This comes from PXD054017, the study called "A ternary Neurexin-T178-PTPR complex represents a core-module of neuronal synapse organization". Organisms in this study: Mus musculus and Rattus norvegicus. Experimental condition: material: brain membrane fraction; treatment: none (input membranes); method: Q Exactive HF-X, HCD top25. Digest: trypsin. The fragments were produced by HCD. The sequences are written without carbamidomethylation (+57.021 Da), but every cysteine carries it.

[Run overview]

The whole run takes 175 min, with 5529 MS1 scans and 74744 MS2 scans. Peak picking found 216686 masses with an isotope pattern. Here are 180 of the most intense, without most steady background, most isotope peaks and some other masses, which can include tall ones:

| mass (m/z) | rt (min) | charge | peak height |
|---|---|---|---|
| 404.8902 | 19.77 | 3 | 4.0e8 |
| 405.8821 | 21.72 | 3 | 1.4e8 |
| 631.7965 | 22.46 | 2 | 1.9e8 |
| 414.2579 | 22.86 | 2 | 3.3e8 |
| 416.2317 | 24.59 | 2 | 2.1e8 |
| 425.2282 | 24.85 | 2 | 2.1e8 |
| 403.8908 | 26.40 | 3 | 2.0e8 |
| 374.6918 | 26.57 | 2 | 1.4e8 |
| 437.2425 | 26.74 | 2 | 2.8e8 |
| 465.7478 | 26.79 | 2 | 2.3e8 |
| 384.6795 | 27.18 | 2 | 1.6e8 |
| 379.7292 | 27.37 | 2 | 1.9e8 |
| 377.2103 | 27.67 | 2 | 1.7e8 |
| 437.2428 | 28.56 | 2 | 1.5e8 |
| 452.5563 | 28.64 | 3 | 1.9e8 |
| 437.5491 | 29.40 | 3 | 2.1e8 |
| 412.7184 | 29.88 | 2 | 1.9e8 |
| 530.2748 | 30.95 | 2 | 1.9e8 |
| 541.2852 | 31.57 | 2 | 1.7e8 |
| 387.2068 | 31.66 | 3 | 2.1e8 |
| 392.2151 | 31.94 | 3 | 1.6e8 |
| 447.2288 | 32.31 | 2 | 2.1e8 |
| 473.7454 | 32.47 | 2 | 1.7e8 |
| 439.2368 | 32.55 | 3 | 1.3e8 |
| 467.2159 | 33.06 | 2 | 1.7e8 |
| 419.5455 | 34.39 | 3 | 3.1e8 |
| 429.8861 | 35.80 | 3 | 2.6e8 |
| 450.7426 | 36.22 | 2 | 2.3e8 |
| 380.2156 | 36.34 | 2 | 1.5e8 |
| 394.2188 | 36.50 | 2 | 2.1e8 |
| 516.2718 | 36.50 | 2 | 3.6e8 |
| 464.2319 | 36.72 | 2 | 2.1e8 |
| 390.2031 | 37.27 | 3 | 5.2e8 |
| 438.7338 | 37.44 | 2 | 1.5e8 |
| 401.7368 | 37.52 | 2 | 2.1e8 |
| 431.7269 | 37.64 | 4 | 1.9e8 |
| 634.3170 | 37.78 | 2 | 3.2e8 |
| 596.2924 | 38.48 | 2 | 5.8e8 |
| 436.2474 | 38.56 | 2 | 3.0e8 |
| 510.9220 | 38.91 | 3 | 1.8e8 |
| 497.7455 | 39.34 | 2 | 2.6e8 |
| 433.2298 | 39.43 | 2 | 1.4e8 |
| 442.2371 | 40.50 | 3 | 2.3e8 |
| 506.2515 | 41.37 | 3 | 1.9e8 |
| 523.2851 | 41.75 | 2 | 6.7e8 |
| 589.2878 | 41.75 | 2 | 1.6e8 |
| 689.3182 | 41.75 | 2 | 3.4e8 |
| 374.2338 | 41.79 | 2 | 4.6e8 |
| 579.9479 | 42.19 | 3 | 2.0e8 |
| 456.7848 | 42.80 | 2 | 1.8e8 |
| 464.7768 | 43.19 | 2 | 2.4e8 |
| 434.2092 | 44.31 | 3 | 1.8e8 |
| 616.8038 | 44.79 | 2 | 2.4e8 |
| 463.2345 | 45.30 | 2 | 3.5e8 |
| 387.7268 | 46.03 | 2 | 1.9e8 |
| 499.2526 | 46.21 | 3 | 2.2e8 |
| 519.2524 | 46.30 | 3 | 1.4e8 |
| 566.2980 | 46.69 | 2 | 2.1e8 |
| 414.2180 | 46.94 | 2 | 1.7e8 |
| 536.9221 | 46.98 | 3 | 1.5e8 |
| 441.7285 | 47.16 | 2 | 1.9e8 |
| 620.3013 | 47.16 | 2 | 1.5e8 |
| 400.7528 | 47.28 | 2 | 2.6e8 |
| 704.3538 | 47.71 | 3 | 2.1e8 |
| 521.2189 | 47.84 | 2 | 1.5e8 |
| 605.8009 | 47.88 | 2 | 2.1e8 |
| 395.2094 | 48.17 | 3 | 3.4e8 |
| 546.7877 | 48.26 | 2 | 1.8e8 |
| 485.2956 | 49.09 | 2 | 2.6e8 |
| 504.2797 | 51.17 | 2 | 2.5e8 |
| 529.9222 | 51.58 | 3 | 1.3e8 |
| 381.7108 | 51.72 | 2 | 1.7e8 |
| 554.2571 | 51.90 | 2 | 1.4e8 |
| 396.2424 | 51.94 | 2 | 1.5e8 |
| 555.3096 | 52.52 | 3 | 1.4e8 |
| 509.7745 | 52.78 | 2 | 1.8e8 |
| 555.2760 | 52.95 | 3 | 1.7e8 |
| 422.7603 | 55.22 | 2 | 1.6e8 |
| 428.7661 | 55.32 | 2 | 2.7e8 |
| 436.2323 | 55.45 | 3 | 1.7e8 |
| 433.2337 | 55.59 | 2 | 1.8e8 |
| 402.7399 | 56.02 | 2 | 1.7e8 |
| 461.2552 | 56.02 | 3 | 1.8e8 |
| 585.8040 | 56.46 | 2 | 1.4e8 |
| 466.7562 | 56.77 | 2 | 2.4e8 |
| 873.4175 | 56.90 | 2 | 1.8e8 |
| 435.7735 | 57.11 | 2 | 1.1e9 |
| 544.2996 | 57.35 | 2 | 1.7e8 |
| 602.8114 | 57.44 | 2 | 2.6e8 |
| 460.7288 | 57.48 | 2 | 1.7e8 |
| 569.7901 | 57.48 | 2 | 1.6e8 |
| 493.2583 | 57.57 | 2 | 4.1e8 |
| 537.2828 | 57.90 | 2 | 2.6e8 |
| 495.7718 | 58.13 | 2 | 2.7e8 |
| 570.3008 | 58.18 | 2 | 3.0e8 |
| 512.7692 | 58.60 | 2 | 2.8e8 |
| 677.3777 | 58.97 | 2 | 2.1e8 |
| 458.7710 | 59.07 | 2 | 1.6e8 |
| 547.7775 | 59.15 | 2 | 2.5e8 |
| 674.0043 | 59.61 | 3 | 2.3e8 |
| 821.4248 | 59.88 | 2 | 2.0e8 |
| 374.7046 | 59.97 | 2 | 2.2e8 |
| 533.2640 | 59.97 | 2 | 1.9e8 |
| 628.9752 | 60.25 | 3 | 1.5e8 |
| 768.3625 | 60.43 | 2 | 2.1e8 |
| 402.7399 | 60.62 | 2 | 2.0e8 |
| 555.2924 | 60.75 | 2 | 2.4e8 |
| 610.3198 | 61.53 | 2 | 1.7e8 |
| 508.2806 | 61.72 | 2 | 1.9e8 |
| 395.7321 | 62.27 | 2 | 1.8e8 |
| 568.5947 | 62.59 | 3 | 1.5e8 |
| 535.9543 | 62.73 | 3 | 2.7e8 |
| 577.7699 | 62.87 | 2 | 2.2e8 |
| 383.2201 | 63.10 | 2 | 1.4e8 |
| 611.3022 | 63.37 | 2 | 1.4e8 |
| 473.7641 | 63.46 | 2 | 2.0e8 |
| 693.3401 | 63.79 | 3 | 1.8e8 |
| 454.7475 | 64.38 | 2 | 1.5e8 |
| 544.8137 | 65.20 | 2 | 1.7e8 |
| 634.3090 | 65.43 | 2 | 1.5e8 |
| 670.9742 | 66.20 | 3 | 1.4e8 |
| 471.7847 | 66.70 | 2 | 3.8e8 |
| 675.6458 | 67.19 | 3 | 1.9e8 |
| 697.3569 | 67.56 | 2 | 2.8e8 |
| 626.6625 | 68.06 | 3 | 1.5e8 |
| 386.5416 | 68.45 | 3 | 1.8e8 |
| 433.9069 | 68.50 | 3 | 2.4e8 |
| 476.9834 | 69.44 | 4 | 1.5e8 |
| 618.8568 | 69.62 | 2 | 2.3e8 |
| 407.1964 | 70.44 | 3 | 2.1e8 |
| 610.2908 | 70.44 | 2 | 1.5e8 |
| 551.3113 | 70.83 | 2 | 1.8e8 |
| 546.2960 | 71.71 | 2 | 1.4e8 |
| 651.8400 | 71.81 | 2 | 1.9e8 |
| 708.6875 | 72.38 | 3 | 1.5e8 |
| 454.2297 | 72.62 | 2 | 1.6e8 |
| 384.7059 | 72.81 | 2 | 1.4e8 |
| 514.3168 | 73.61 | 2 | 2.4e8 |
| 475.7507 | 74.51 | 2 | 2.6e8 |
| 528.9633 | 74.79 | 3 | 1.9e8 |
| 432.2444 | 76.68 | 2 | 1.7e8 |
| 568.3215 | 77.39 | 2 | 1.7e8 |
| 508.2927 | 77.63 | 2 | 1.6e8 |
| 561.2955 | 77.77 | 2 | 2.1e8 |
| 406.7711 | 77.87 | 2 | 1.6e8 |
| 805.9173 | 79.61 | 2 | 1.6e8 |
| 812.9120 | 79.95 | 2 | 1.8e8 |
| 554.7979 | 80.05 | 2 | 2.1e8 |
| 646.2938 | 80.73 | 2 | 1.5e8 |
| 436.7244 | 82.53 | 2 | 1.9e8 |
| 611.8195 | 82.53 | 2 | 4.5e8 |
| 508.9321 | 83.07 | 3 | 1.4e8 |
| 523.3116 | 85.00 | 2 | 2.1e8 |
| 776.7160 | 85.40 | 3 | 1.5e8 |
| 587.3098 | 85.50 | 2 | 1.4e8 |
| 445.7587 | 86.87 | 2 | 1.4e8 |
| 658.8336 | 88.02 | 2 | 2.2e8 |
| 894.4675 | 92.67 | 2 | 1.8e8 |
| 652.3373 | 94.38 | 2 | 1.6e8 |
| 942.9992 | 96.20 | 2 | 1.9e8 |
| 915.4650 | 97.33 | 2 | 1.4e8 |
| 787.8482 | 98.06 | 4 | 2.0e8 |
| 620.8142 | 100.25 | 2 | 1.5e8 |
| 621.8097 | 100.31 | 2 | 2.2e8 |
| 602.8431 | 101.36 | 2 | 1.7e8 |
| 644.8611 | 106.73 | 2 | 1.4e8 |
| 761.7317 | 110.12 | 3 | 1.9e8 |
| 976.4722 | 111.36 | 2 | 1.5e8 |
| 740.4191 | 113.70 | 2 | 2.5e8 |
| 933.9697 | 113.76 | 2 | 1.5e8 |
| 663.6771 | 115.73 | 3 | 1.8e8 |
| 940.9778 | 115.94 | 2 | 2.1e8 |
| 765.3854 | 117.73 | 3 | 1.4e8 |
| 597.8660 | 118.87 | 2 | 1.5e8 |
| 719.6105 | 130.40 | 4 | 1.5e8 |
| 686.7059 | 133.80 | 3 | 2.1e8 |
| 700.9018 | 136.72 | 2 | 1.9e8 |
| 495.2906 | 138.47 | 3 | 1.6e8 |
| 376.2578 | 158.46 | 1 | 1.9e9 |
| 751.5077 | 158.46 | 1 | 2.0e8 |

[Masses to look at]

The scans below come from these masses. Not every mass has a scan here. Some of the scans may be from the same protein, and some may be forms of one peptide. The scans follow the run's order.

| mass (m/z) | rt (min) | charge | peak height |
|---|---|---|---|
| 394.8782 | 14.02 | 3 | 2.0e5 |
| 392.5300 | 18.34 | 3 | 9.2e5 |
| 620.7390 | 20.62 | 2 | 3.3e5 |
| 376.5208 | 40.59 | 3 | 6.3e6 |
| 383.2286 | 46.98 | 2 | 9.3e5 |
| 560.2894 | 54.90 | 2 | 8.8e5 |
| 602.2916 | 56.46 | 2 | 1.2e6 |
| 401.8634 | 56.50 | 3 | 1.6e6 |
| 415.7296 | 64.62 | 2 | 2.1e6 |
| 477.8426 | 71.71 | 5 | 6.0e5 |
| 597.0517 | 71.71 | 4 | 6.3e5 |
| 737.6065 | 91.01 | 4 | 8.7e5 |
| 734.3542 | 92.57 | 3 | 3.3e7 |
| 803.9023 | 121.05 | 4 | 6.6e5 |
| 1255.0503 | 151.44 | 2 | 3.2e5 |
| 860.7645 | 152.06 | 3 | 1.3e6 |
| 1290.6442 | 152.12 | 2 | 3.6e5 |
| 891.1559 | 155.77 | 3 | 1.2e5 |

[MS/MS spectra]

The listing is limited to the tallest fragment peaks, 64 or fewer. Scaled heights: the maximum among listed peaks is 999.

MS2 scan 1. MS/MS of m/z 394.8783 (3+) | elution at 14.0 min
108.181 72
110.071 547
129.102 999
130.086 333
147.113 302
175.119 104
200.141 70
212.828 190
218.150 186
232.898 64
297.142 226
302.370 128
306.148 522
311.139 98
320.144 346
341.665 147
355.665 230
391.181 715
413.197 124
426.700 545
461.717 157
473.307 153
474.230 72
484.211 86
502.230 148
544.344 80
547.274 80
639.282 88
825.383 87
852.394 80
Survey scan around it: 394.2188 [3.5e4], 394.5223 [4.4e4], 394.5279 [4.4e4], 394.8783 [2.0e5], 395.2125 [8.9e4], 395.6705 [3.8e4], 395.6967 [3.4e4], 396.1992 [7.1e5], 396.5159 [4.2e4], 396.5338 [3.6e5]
Leading candidate: ERESHAAALAK
How sure: very high
Competing matches: n/a
Ions assigned:
- 129.102: y1-H2O
- 391.181: b7 2+
- 110.071: imm H
- 426.700: b8 2+
- 320.144: b5 2+
- 130.086: y1-NH3
- 147.113: y1
- 355.665: b6 2+
- 218.150: y2
- 473.307: y5
- 502.230: b4
- 311.139: b5-H2O 2+
- 639.282: b5
- 484.211: b4-H2O
- 544.344: y6
- 852.394: b8
- 474.230: b9-H2O 2+
- 200.141: y2-H2O

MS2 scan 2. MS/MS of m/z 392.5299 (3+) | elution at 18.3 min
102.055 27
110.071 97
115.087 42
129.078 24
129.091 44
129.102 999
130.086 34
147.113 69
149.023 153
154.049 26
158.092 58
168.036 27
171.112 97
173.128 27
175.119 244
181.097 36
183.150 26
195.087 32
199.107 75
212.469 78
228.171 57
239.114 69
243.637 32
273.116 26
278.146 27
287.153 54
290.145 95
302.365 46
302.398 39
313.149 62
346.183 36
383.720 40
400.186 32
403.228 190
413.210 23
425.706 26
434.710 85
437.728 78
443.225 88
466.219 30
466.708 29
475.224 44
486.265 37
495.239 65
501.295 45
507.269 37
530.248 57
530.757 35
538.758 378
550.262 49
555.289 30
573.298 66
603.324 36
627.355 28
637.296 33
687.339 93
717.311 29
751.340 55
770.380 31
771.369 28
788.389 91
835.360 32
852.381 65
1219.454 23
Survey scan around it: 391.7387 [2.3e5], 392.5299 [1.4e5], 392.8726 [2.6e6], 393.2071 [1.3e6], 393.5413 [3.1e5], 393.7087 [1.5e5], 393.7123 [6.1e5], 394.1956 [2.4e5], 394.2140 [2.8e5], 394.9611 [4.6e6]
Leading candidate: VSDRDSGLNGR
How sure: very high
Competing matches: n/a
Ions assigned:
- 538.758: y10 2+
- 175.119: y1
- 437.728: y8 2+
- 495.239: y9 2+
- 158.092: y1-NH3
- 530.248: y10-NH3 2+
- 346.183: y3
- 603.324: y6
- 530.757: y10-NH3 2+ M+1
- 717.311: b7

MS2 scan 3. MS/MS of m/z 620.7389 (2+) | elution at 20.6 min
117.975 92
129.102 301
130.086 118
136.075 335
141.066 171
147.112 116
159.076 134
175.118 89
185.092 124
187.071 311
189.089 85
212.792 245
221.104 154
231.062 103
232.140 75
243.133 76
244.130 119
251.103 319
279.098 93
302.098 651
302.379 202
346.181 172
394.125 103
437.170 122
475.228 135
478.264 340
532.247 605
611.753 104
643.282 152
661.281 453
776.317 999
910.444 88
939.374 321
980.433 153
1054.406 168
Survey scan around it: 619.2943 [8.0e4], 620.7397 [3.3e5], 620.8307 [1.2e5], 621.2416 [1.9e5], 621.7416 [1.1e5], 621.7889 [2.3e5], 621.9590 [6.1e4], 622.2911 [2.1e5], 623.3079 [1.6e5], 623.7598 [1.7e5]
Leading candidate: ADDYDEGENGR
How sure: very high
Competing matches: n/a
Ions assigned:
- 776.317: y7
- 302.098: b3
- 532.247: y5
- 136.075: imm Y
- 939.374: y8
- 251.103: internal-DY-CO
- 187.071: b2
- 346.181: y3
- 1054.406: y9
- 643.282: y6-H2O
- 475.228: y4
- 159.076: a2
- 394.125: internal-DDY
- 231.062: internal-DD
- 279.098: internal-DY
- 175.118: y1
- 232.140: y2

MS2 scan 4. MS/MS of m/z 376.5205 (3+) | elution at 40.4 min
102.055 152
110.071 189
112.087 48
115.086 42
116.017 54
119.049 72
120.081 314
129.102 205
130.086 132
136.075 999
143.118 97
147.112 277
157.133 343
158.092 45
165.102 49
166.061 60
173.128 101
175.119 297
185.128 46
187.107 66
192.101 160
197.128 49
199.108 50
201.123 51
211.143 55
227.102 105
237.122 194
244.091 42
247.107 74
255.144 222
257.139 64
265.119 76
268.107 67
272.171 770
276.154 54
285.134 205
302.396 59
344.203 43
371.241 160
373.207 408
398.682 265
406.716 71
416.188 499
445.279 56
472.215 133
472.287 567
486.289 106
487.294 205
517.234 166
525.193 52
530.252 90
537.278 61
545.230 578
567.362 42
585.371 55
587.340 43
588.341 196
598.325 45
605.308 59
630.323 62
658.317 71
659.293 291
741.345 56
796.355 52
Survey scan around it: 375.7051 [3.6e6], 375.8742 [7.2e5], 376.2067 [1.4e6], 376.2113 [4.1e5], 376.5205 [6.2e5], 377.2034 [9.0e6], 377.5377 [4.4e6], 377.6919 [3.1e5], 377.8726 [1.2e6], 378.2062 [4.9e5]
Leading candidate: unidentified

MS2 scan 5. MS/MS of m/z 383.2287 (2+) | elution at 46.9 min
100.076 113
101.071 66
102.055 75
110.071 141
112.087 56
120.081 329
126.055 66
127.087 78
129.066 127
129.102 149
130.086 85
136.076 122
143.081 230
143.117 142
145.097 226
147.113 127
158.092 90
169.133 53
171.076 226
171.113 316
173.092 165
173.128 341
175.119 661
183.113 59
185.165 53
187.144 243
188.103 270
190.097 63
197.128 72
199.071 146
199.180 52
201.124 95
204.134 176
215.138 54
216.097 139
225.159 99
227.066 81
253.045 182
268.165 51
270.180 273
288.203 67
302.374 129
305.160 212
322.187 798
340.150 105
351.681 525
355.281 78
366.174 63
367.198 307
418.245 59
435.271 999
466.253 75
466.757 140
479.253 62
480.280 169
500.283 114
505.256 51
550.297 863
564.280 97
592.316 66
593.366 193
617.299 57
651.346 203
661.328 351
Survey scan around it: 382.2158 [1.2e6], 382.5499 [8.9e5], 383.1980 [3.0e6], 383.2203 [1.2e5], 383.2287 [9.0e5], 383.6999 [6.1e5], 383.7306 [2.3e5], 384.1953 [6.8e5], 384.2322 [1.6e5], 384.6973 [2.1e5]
Leading candidate: ATLLYGK
How sure: high
Competing matches: n/a
Ions assigned:
- 367.198: y3
- 145.097: a2
- 593.366: y5
- 204.134: y2
- 480.280: y4
- 173.092: b2
- 129.102: y1-H2O
- 147.113: y1
- 136.076: imm Y
- 130.086: y1-NH3
- 268.165: b3-H2O

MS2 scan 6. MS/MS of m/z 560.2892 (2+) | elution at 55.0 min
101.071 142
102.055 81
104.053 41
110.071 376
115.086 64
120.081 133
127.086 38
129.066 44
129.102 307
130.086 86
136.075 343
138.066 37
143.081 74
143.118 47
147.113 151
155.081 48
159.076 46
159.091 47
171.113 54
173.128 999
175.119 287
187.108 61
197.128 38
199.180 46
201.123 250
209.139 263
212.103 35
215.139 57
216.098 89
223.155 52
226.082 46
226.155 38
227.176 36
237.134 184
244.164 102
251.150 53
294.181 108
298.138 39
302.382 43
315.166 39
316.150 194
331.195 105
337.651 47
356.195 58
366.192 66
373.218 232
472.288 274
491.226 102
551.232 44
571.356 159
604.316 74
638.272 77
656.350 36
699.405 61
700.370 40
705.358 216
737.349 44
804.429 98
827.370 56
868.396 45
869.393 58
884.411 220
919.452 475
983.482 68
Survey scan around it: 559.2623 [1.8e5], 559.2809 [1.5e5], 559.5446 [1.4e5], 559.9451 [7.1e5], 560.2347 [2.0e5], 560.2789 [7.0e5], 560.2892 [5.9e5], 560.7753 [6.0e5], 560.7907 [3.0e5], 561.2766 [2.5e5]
Leading candidate: TVDVTICSPK
How sure: very high
Competing matches: n/a
Ions assigned:
- 173.128: a2
- 919.452: y8
- 129.102: y1-H2O
- 201.123: b2
- 705.358: y6
- 316.150: b3
- 147.113: y1
- 331.195: y3
- 491.226: y4
- 244.164: y2
- 804.429: y7
- 130.086: y1-NH3
- 604.316: y5
- 298.138: b3-H2O
- 226.155: y2-H2O
Another precursor seems to contribute: HVFVGGDDFK, charge 2, m/z 560.78; its peaks: b2 237.134, y2 294.181, y6 638.272, y7 737.349, b8 827.370, y8 884.411, y9 983.482

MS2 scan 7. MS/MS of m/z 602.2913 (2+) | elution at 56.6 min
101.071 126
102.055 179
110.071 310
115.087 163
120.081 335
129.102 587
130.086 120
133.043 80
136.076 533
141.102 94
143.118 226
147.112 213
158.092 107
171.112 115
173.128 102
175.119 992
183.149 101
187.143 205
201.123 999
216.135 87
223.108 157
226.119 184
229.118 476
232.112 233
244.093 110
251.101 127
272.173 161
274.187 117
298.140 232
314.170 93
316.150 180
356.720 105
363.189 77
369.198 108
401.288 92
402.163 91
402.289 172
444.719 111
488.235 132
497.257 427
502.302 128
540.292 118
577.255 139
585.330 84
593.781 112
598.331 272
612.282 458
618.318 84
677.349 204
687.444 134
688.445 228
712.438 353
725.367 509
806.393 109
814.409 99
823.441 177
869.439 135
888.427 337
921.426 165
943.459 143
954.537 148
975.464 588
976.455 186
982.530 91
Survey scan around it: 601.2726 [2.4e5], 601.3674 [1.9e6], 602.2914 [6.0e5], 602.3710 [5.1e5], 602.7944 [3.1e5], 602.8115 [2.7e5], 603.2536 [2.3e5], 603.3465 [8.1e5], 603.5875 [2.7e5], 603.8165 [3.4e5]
Leading candidate: DLSYLDQGHR
How sure: very high
Competing matches: n/a
Ions assigned:
- 201.123: a2
- 175.119: y1
- 975.464: y8
- 136.076: imm Y
- 725.367: y6
- 229.118: b2
- 612.282: y5
- 497.257: y4
- 888.427: y7
- 110.071: imm H
- 298.140: b3-H2O
- 976.455: y8 M+1
- 316.150: b3
- 223.108: internal-SY-CO
- 488.235: y8 2+
- 251.101: internal-SY
- 101.071: imm Q
- 593.781: precursor-NH3 2+
- 444.719: y7 2+
- 244.093: internal-DQ
- 369.198: y3
- 158.092: y1-NH3
- 363.189: y6 2+

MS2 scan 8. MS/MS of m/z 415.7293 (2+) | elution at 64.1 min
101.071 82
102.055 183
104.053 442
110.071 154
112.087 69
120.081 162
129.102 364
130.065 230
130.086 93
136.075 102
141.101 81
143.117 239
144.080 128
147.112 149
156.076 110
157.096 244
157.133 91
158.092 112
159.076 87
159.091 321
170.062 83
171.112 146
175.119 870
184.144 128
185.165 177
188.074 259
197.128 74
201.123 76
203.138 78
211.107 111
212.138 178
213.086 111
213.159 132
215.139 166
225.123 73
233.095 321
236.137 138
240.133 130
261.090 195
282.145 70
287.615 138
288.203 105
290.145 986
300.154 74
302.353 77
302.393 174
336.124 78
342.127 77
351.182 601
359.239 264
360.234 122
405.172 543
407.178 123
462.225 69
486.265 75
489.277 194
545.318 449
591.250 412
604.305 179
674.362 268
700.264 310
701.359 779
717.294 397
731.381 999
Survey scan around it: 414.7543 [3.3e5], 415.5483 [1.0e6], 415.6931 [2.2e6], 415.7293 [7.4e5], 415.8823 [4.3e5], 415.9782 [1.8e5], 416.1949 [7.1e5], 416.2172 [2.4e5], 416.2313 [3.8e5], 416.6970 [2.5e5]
Leading candidate: no peptide assigned

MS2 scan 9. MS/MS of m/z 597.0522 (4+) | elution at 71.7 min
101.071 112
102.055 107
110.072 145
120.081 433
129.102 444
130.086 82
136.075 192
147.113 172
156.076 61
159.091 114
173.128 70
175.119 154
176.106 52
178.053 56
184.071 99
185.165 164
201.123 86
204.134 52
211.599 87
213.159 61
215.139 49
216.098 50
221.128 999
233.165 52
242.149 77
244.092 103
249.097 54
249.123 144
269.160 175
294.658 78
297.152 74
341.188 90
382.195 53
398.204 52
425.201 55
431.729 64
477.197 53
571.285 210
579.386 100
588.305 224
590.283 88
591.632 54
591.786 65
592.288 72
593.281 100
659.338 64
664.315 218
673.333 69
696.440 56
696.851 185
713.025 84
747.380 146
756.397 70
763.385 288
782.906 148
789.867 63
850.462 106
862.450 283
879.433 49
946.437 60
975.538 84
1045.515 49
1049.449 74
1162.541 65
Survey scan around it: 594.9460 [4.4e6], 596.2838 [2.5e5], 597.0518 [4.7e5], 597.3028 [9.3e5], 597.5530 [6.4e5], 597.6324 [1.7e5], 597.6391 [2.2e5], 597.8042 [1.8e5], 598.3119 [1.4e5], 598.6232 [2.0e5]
Leading candidate: TFNENSKPSYELIVVAHDHGK
How sure: very high
Competing matches: n/a
Ions assigned:
- 221.128: a2
- 129.102: y1-H2O
- 120.081: imm F
- 763.385: y7
- 862.450: y8
- 664.315: y6
- 136.075: imm Y
- 147.113: y1
- 185.165: internal-IV-CO
- 782.906: y14 2+
- 110.072: imm H
- 249.123: b2
- 102.055: imm E
- 244.092: internal-NE
- 593.281: y5
- 341.188: y3
- 590.283: internal-PSYEL
- 975.538: y9
- 713.025: y19 3+
- 130.086: y1-NH3
- 431.729: y8 2+
- 213.159: internal-IV
- 382.195: y7 2+
- 477.197: internal-PSYE
- 204.134: y2
- 216.098: internal-NE-CO

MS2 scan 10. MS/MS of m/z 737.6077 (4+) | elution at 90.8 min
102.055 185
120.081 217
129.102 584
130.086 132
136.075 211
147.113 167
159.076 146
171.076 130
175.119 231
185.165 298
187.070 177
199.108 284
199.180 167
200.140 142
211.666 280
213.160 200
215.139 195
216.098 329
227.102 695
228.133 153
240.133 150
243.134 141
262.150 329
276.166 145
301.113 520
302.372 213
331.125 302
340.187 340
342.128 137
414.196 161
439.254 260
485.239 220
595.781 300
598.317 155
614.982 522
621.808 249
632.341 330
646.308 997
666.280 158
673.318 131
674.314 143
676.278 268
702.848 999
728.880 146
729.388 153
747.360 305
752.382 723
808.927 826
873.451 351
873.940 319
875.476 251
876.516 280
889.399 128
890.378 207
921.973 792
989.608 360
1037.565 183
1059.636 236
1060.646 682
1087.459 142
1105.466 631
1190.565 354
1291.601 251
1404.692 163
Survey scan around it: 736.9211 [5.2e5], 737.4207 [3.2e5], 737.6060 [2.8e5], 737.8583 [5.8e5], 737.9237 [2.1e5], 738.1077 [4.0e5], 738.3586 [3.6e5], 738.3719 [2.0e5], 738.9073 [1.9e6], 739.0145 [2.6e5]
Leading candidate: TNDVKDSETDPELVITGEEKDIQESR
How sure: very high
Competing matches: n/a
Ions assigned:
- 702.848: y12 2+
- 646.308: y11 2+
- 808.927: y14 2+
- 921.973: y16 2+
- 752.382: y13 2+
- 227.102: internal-PE
- 1105.466: b10
- 614.982: y16 3+
- 1190.565: y10
- 873.451: y15 2+
- 340.187: internal-PEL
- 632.341: y5
- 216.098: b2
- 262.150: y2
- 873.940: y15 2+ M+1
- 747.360: y6
- 331.125: b3
- 595.781: y10 2+
- 185.165: internal-LV-CO
- 199.108: internal-PE-CO
- 439.254: internal-PELV
- 1291.601: y11
- 175.119: y1
- 213.160: internal-LV
- 215.139: internal-IT
- 102.055: imm E
- 1404.692: y12
- 666.280: b12 2+
- 159.076: internal-TG
- 1087.459: b10-H2O
- 243.134: internal-EL
- 342.128: internal-DPE
- 673.318: b6
- 889.399: b8
Another precursor seems to contribute: DANIALLELSASKK, charge 2, m/z 736.92; its peaks: y1 147.113, b2 187.070, b3 301.113, b4 414.196, b5 485.239, b6 598.317, y10 1059.636

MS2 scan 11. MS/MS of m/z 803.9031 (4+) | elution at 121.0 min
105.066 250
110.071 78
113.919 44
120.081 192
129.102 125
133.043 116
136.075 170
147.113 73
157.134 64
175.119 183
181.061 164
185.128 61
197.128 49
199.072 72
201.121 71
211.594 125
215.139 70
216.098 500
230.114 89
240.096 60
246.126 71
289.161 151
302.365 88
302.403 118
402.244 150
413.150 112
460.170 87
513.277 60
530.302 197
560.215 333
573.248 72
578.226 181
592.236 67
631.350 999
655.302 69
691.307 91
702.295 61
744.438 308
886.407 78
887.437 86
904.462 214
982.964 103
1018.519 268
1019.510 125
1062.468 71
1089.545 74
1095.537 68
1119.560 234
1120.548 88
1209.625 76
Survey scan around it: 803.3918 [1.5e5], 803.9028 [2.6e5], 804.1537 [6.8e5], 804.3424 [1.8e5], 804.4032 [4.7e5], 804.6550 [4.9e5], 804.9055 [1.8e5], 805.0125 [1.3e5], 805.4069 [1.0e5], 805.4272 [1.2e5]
Leading candidate: SQEDLEIALTHKDDNISALTNCITQLNR
How sure: very high
Competing matches: n/a
Ions assigned:
- 631.350: y5
- 216.098: b2
- 744.438: y6
- 1018.519: y8
- 1119.560: y9
- 904.462: y7
- 530.302: y4
- 175.119: y1
- 289.161: y2
- 402.244: y3
- 1019.510: y8 M+1
- 133.043: imm C(cam)
- 230.114: internal-TQ
- 1120.548: y9 M+1
- 460.170: b4
- 887.437: y7-NH3
- 110.071: imm H
- 886.407: b8
- 1089.545: b20-NH3 2+
- 573.248: b5
- 199.072: b2-NH3
- 201.121: internal-IS
- 215.139: internal-LT
- 157.134: internal-IA-CO
- 185.128: internal-IA
- 702.295: b6
- 513.277: y4-NH3
- 197.128: internal-LT-H2O

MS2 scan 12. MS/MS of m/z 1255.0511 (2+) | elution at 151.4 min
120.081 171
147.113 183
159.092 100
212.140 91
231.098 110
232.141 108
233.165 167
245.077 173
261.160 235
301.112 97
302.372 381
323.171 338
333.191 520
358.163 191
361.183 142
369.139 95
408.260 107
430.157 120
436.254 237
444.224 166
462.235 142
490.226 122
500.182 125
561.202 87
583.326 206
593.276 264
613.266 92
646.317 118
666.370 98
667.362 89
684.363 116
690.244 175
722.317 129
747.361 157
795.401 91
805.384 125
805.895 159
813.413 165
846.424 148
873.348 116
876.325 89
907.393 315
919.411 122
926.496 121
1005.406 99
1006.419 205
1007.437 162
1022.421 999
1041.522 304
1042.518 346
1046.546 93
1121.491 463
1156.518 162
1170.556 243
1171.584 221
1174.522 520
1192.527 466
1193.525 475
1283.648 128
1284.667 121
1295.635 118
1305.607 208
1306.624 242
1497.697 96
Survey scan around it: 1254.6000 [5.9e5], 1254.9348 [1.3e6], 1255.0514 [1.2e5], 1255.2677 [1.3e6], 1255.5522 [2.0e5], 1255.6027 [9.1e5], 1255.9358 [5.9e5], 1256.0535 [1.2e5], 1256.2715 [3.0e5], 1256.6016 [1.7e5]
Leading candidate: no reliable match

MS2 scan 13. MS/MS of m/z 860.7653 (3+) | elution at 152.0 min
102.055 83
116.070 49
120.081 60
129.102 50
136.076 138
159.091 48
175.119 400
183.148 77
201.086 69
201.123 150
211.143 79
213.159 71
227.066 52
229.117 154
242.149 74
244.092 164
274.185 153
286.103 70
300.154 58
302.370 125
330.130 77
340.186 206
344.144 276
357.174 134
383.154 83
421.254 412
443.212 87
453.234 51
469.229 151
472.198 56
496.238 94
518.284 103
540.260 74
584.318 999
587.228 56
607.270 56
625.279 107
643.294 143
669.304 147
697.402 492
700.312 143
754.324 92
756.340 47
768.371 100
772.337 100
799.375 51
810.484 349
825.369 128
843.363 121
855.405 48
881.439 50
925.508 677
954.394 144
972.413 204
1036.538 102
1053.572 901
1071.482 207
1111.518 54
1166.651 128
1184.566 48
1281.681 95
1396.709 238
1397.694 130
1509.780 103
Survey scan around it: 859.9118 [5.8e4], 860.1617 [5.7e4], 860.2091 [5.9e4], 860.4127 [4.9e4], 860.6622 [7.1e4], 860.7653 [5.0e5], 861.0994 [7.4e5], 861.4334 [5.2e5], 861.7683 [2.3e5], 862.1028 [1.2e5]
Leading candidate: ESSPLEEAEVLDDIQDLIYFVR
How sure: very high
Competing matches: n/a
Ions assigned:
- 584.318: y4
- 1053.572: y8
- 925.508: y7
- 697.402: y5
- 421.254: y3
- 175.119: y1
- 810.484: y6
- 344.144: internal-LDD
- 1396.709: y11
- 1071.482: b10
- 340.186: internal-PLE
- 972.413: b9
- 244.092: internal-QD
- 229.117: internal-EV
- 274.185: y2
- 469.229: internal-PLEE
- 201.123: internal-EV-CO
- 669.304: internal-PLEEAE
- 954.394: b9-H2O
- 643.294: b6
- 136.076: imm Y
- 357.174: internal-DIQ
- 1397.694: y11 M+1
- 1166.651: y9
- 843.363: b8
- 625.279: b6-H2O
- 1509.780: y12
- 518.284: y8-H2O 2+
- 1036.538: y8-NH3
- 772.337: b7
- 1281.681: y10
- 496.238: b5-H2O
- 754.324: b7-H2O
- 443.212: internal-LEEA
- 383.154: b4-H2O
- 102.055: a1
- 211.143: internal-PL
- 183.148: internal-PL-CO
- 330.130: internal-EEA
- 540.260: internal-PLEEA
- 242.149: internal-IQ
- 213.159: internal-VL
- 286.103: b3-H2O
- 201.086: internal-EA
- 120.081: imm F
- 300.154: internal-AEV
- 472.198: internal-DDIQ
- 1184.566: b11

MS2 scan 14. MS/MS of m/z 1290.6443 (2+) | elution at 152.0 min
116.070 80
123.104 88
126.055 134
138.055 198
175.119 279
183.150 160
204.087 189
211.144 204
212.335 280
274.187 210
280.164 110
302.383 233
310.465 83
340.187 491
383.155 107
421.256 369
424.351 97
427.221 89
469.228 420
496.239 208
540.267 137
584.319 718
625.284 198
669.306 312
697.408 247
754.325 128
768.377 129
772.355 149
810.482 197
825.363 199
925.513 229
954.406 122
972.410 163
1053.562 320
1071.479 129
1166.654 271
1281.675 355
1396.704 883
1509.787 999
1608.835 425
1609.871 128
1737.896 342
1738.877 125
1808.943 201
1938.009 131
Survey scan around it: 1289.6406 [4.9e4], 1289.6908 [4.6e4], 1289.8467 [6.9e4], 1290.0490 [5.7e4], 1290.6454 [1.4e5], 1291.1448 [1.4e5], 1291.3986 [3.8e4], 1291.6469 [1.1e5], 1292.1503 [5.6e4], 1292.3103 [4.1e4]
The same neutral mass as scan 13, at another charge and at about the same time. Recurring here: scan 13's y5, y6, y7, y8, y9, y10, y11 and y12.
Leading candidate: ESSPLEEAEVLDDIQDLIYFVR
How sure: very high
Competing matches: n/a
Ions assigned:
- 1509.787: y12
- 1396.704: y11
- 584.319: y4
- 340.187: internal-PLE
- 1608.835: y13
- 469.228: internal-PLEE
- 421.256: y3
- 1281.675: y10
- 1737.896: y14
- 1053.562: y8
- 669.306: internal-PLEEAE
- 175.119: y1
- 1166.654: y9
- 697.408: y5
- 925.513: y7
- 274.187: y2
- 496.239: b5-H2O
- 211.144: internal-PL
- 1808.943: y15
- 825.363: b8-H2O
- 625.284: b6-H2O
- 810.482: y6
- 972.410: b9
- 183.150: internal-PL-CO
- 540.267: internal-PLEEA
- 1938.009: y16
- 1071.479: b10
- 754.325: b7-H2O
- 1738.877: y14 M+1
- 954.406: b9-H2O
- 383.155: b4-H2O
- 427.221: internal-SPLE

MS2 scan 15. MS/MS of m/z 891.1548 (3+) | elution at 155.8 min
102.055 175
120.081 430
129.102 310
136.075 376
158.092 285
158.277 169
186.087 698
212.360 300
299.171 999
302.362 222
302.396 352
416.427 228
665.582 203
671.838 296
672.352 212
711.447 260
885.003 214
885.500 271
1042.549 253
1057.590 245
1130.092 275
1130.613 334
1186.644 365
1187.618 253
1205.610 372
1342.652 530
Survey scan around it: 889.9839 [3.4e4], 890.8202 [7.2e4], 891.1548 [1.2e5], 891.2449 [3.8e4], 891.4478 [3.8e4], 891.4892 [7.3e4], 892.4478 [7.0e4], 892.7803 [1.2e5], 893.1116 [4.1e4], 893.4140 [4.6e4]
Leading candidate: unidentified

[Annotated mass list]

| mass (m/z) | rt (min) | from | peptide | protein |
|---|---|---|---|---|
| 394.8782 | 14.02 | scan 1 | ERESHAAALAK | Sgsm1 |
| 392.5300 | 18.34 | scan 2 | VSDRDSGLNGR | Pcdh19 |
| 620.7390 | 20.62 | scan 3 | ADDYDEGENGR | Pcdh19 |
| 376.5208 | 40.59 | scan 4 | unknown | - |
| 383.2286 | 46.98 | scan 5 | ATLLYGK | Sgsm1 |
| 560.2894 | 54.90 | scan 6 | TVDVTICSPK | Pcdh19 |
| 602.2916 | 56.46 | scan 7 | DLSYLDQGHR | Arhgap35 |
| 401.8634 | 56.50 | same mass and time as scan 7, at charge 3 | DLSYLDQGHR | Arhgap35 |
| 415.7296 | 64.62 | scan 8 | unknown | - |
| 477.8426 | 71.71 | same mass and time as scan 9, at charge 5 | TFNENSKPSYELIVVAHDHGK | Pcdh19 |
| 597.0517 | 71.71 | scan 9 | TFNENSKPSYELIVVAHDHGK | Pcdh19 |
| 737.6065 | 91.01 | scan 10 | TNDVKDSETDPELVITGEEKDIQESR | Mia3 |
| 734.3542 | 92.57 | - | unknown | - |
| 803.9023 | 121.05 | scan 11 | SQEDLEIALTHKDDNISALTNCITQLNR | Mia3 |
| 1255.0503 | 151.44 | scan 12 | unknown | - |
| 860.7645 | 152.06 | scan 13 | ESSPLEEAEVLDDIQDLIYFVR | Mia3 |
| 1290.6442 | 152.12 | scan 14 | ESSPLEEAEVLDDIQDLIYFVR | Mia3 |
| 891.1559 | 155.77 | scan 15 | unknown | - |

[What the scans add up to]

- Scans 1 and 5: 2 peptides of Small G protein signaling modulator 1 (Sgsm1, Q8BPQ7). These scans cover residues 254-260 and 617-627 of its 1093 residues.
- Scans 2, 3, 6 and 9: 4 peptides of Protocadherin-19 (Pcdh19, Q80TF3). These scans cover residues 373-383, 592-602, 629-649 and 1038-1047 of its 1145 residues.
- Scans 10, 11, 13 and 14: 3 peptides of Transport and Golgi organization protein 1 homolog (Mia3, Q8BI84). These scans cover residues 435-460, 989-1010 and 1414-1441 of its 1930 residues.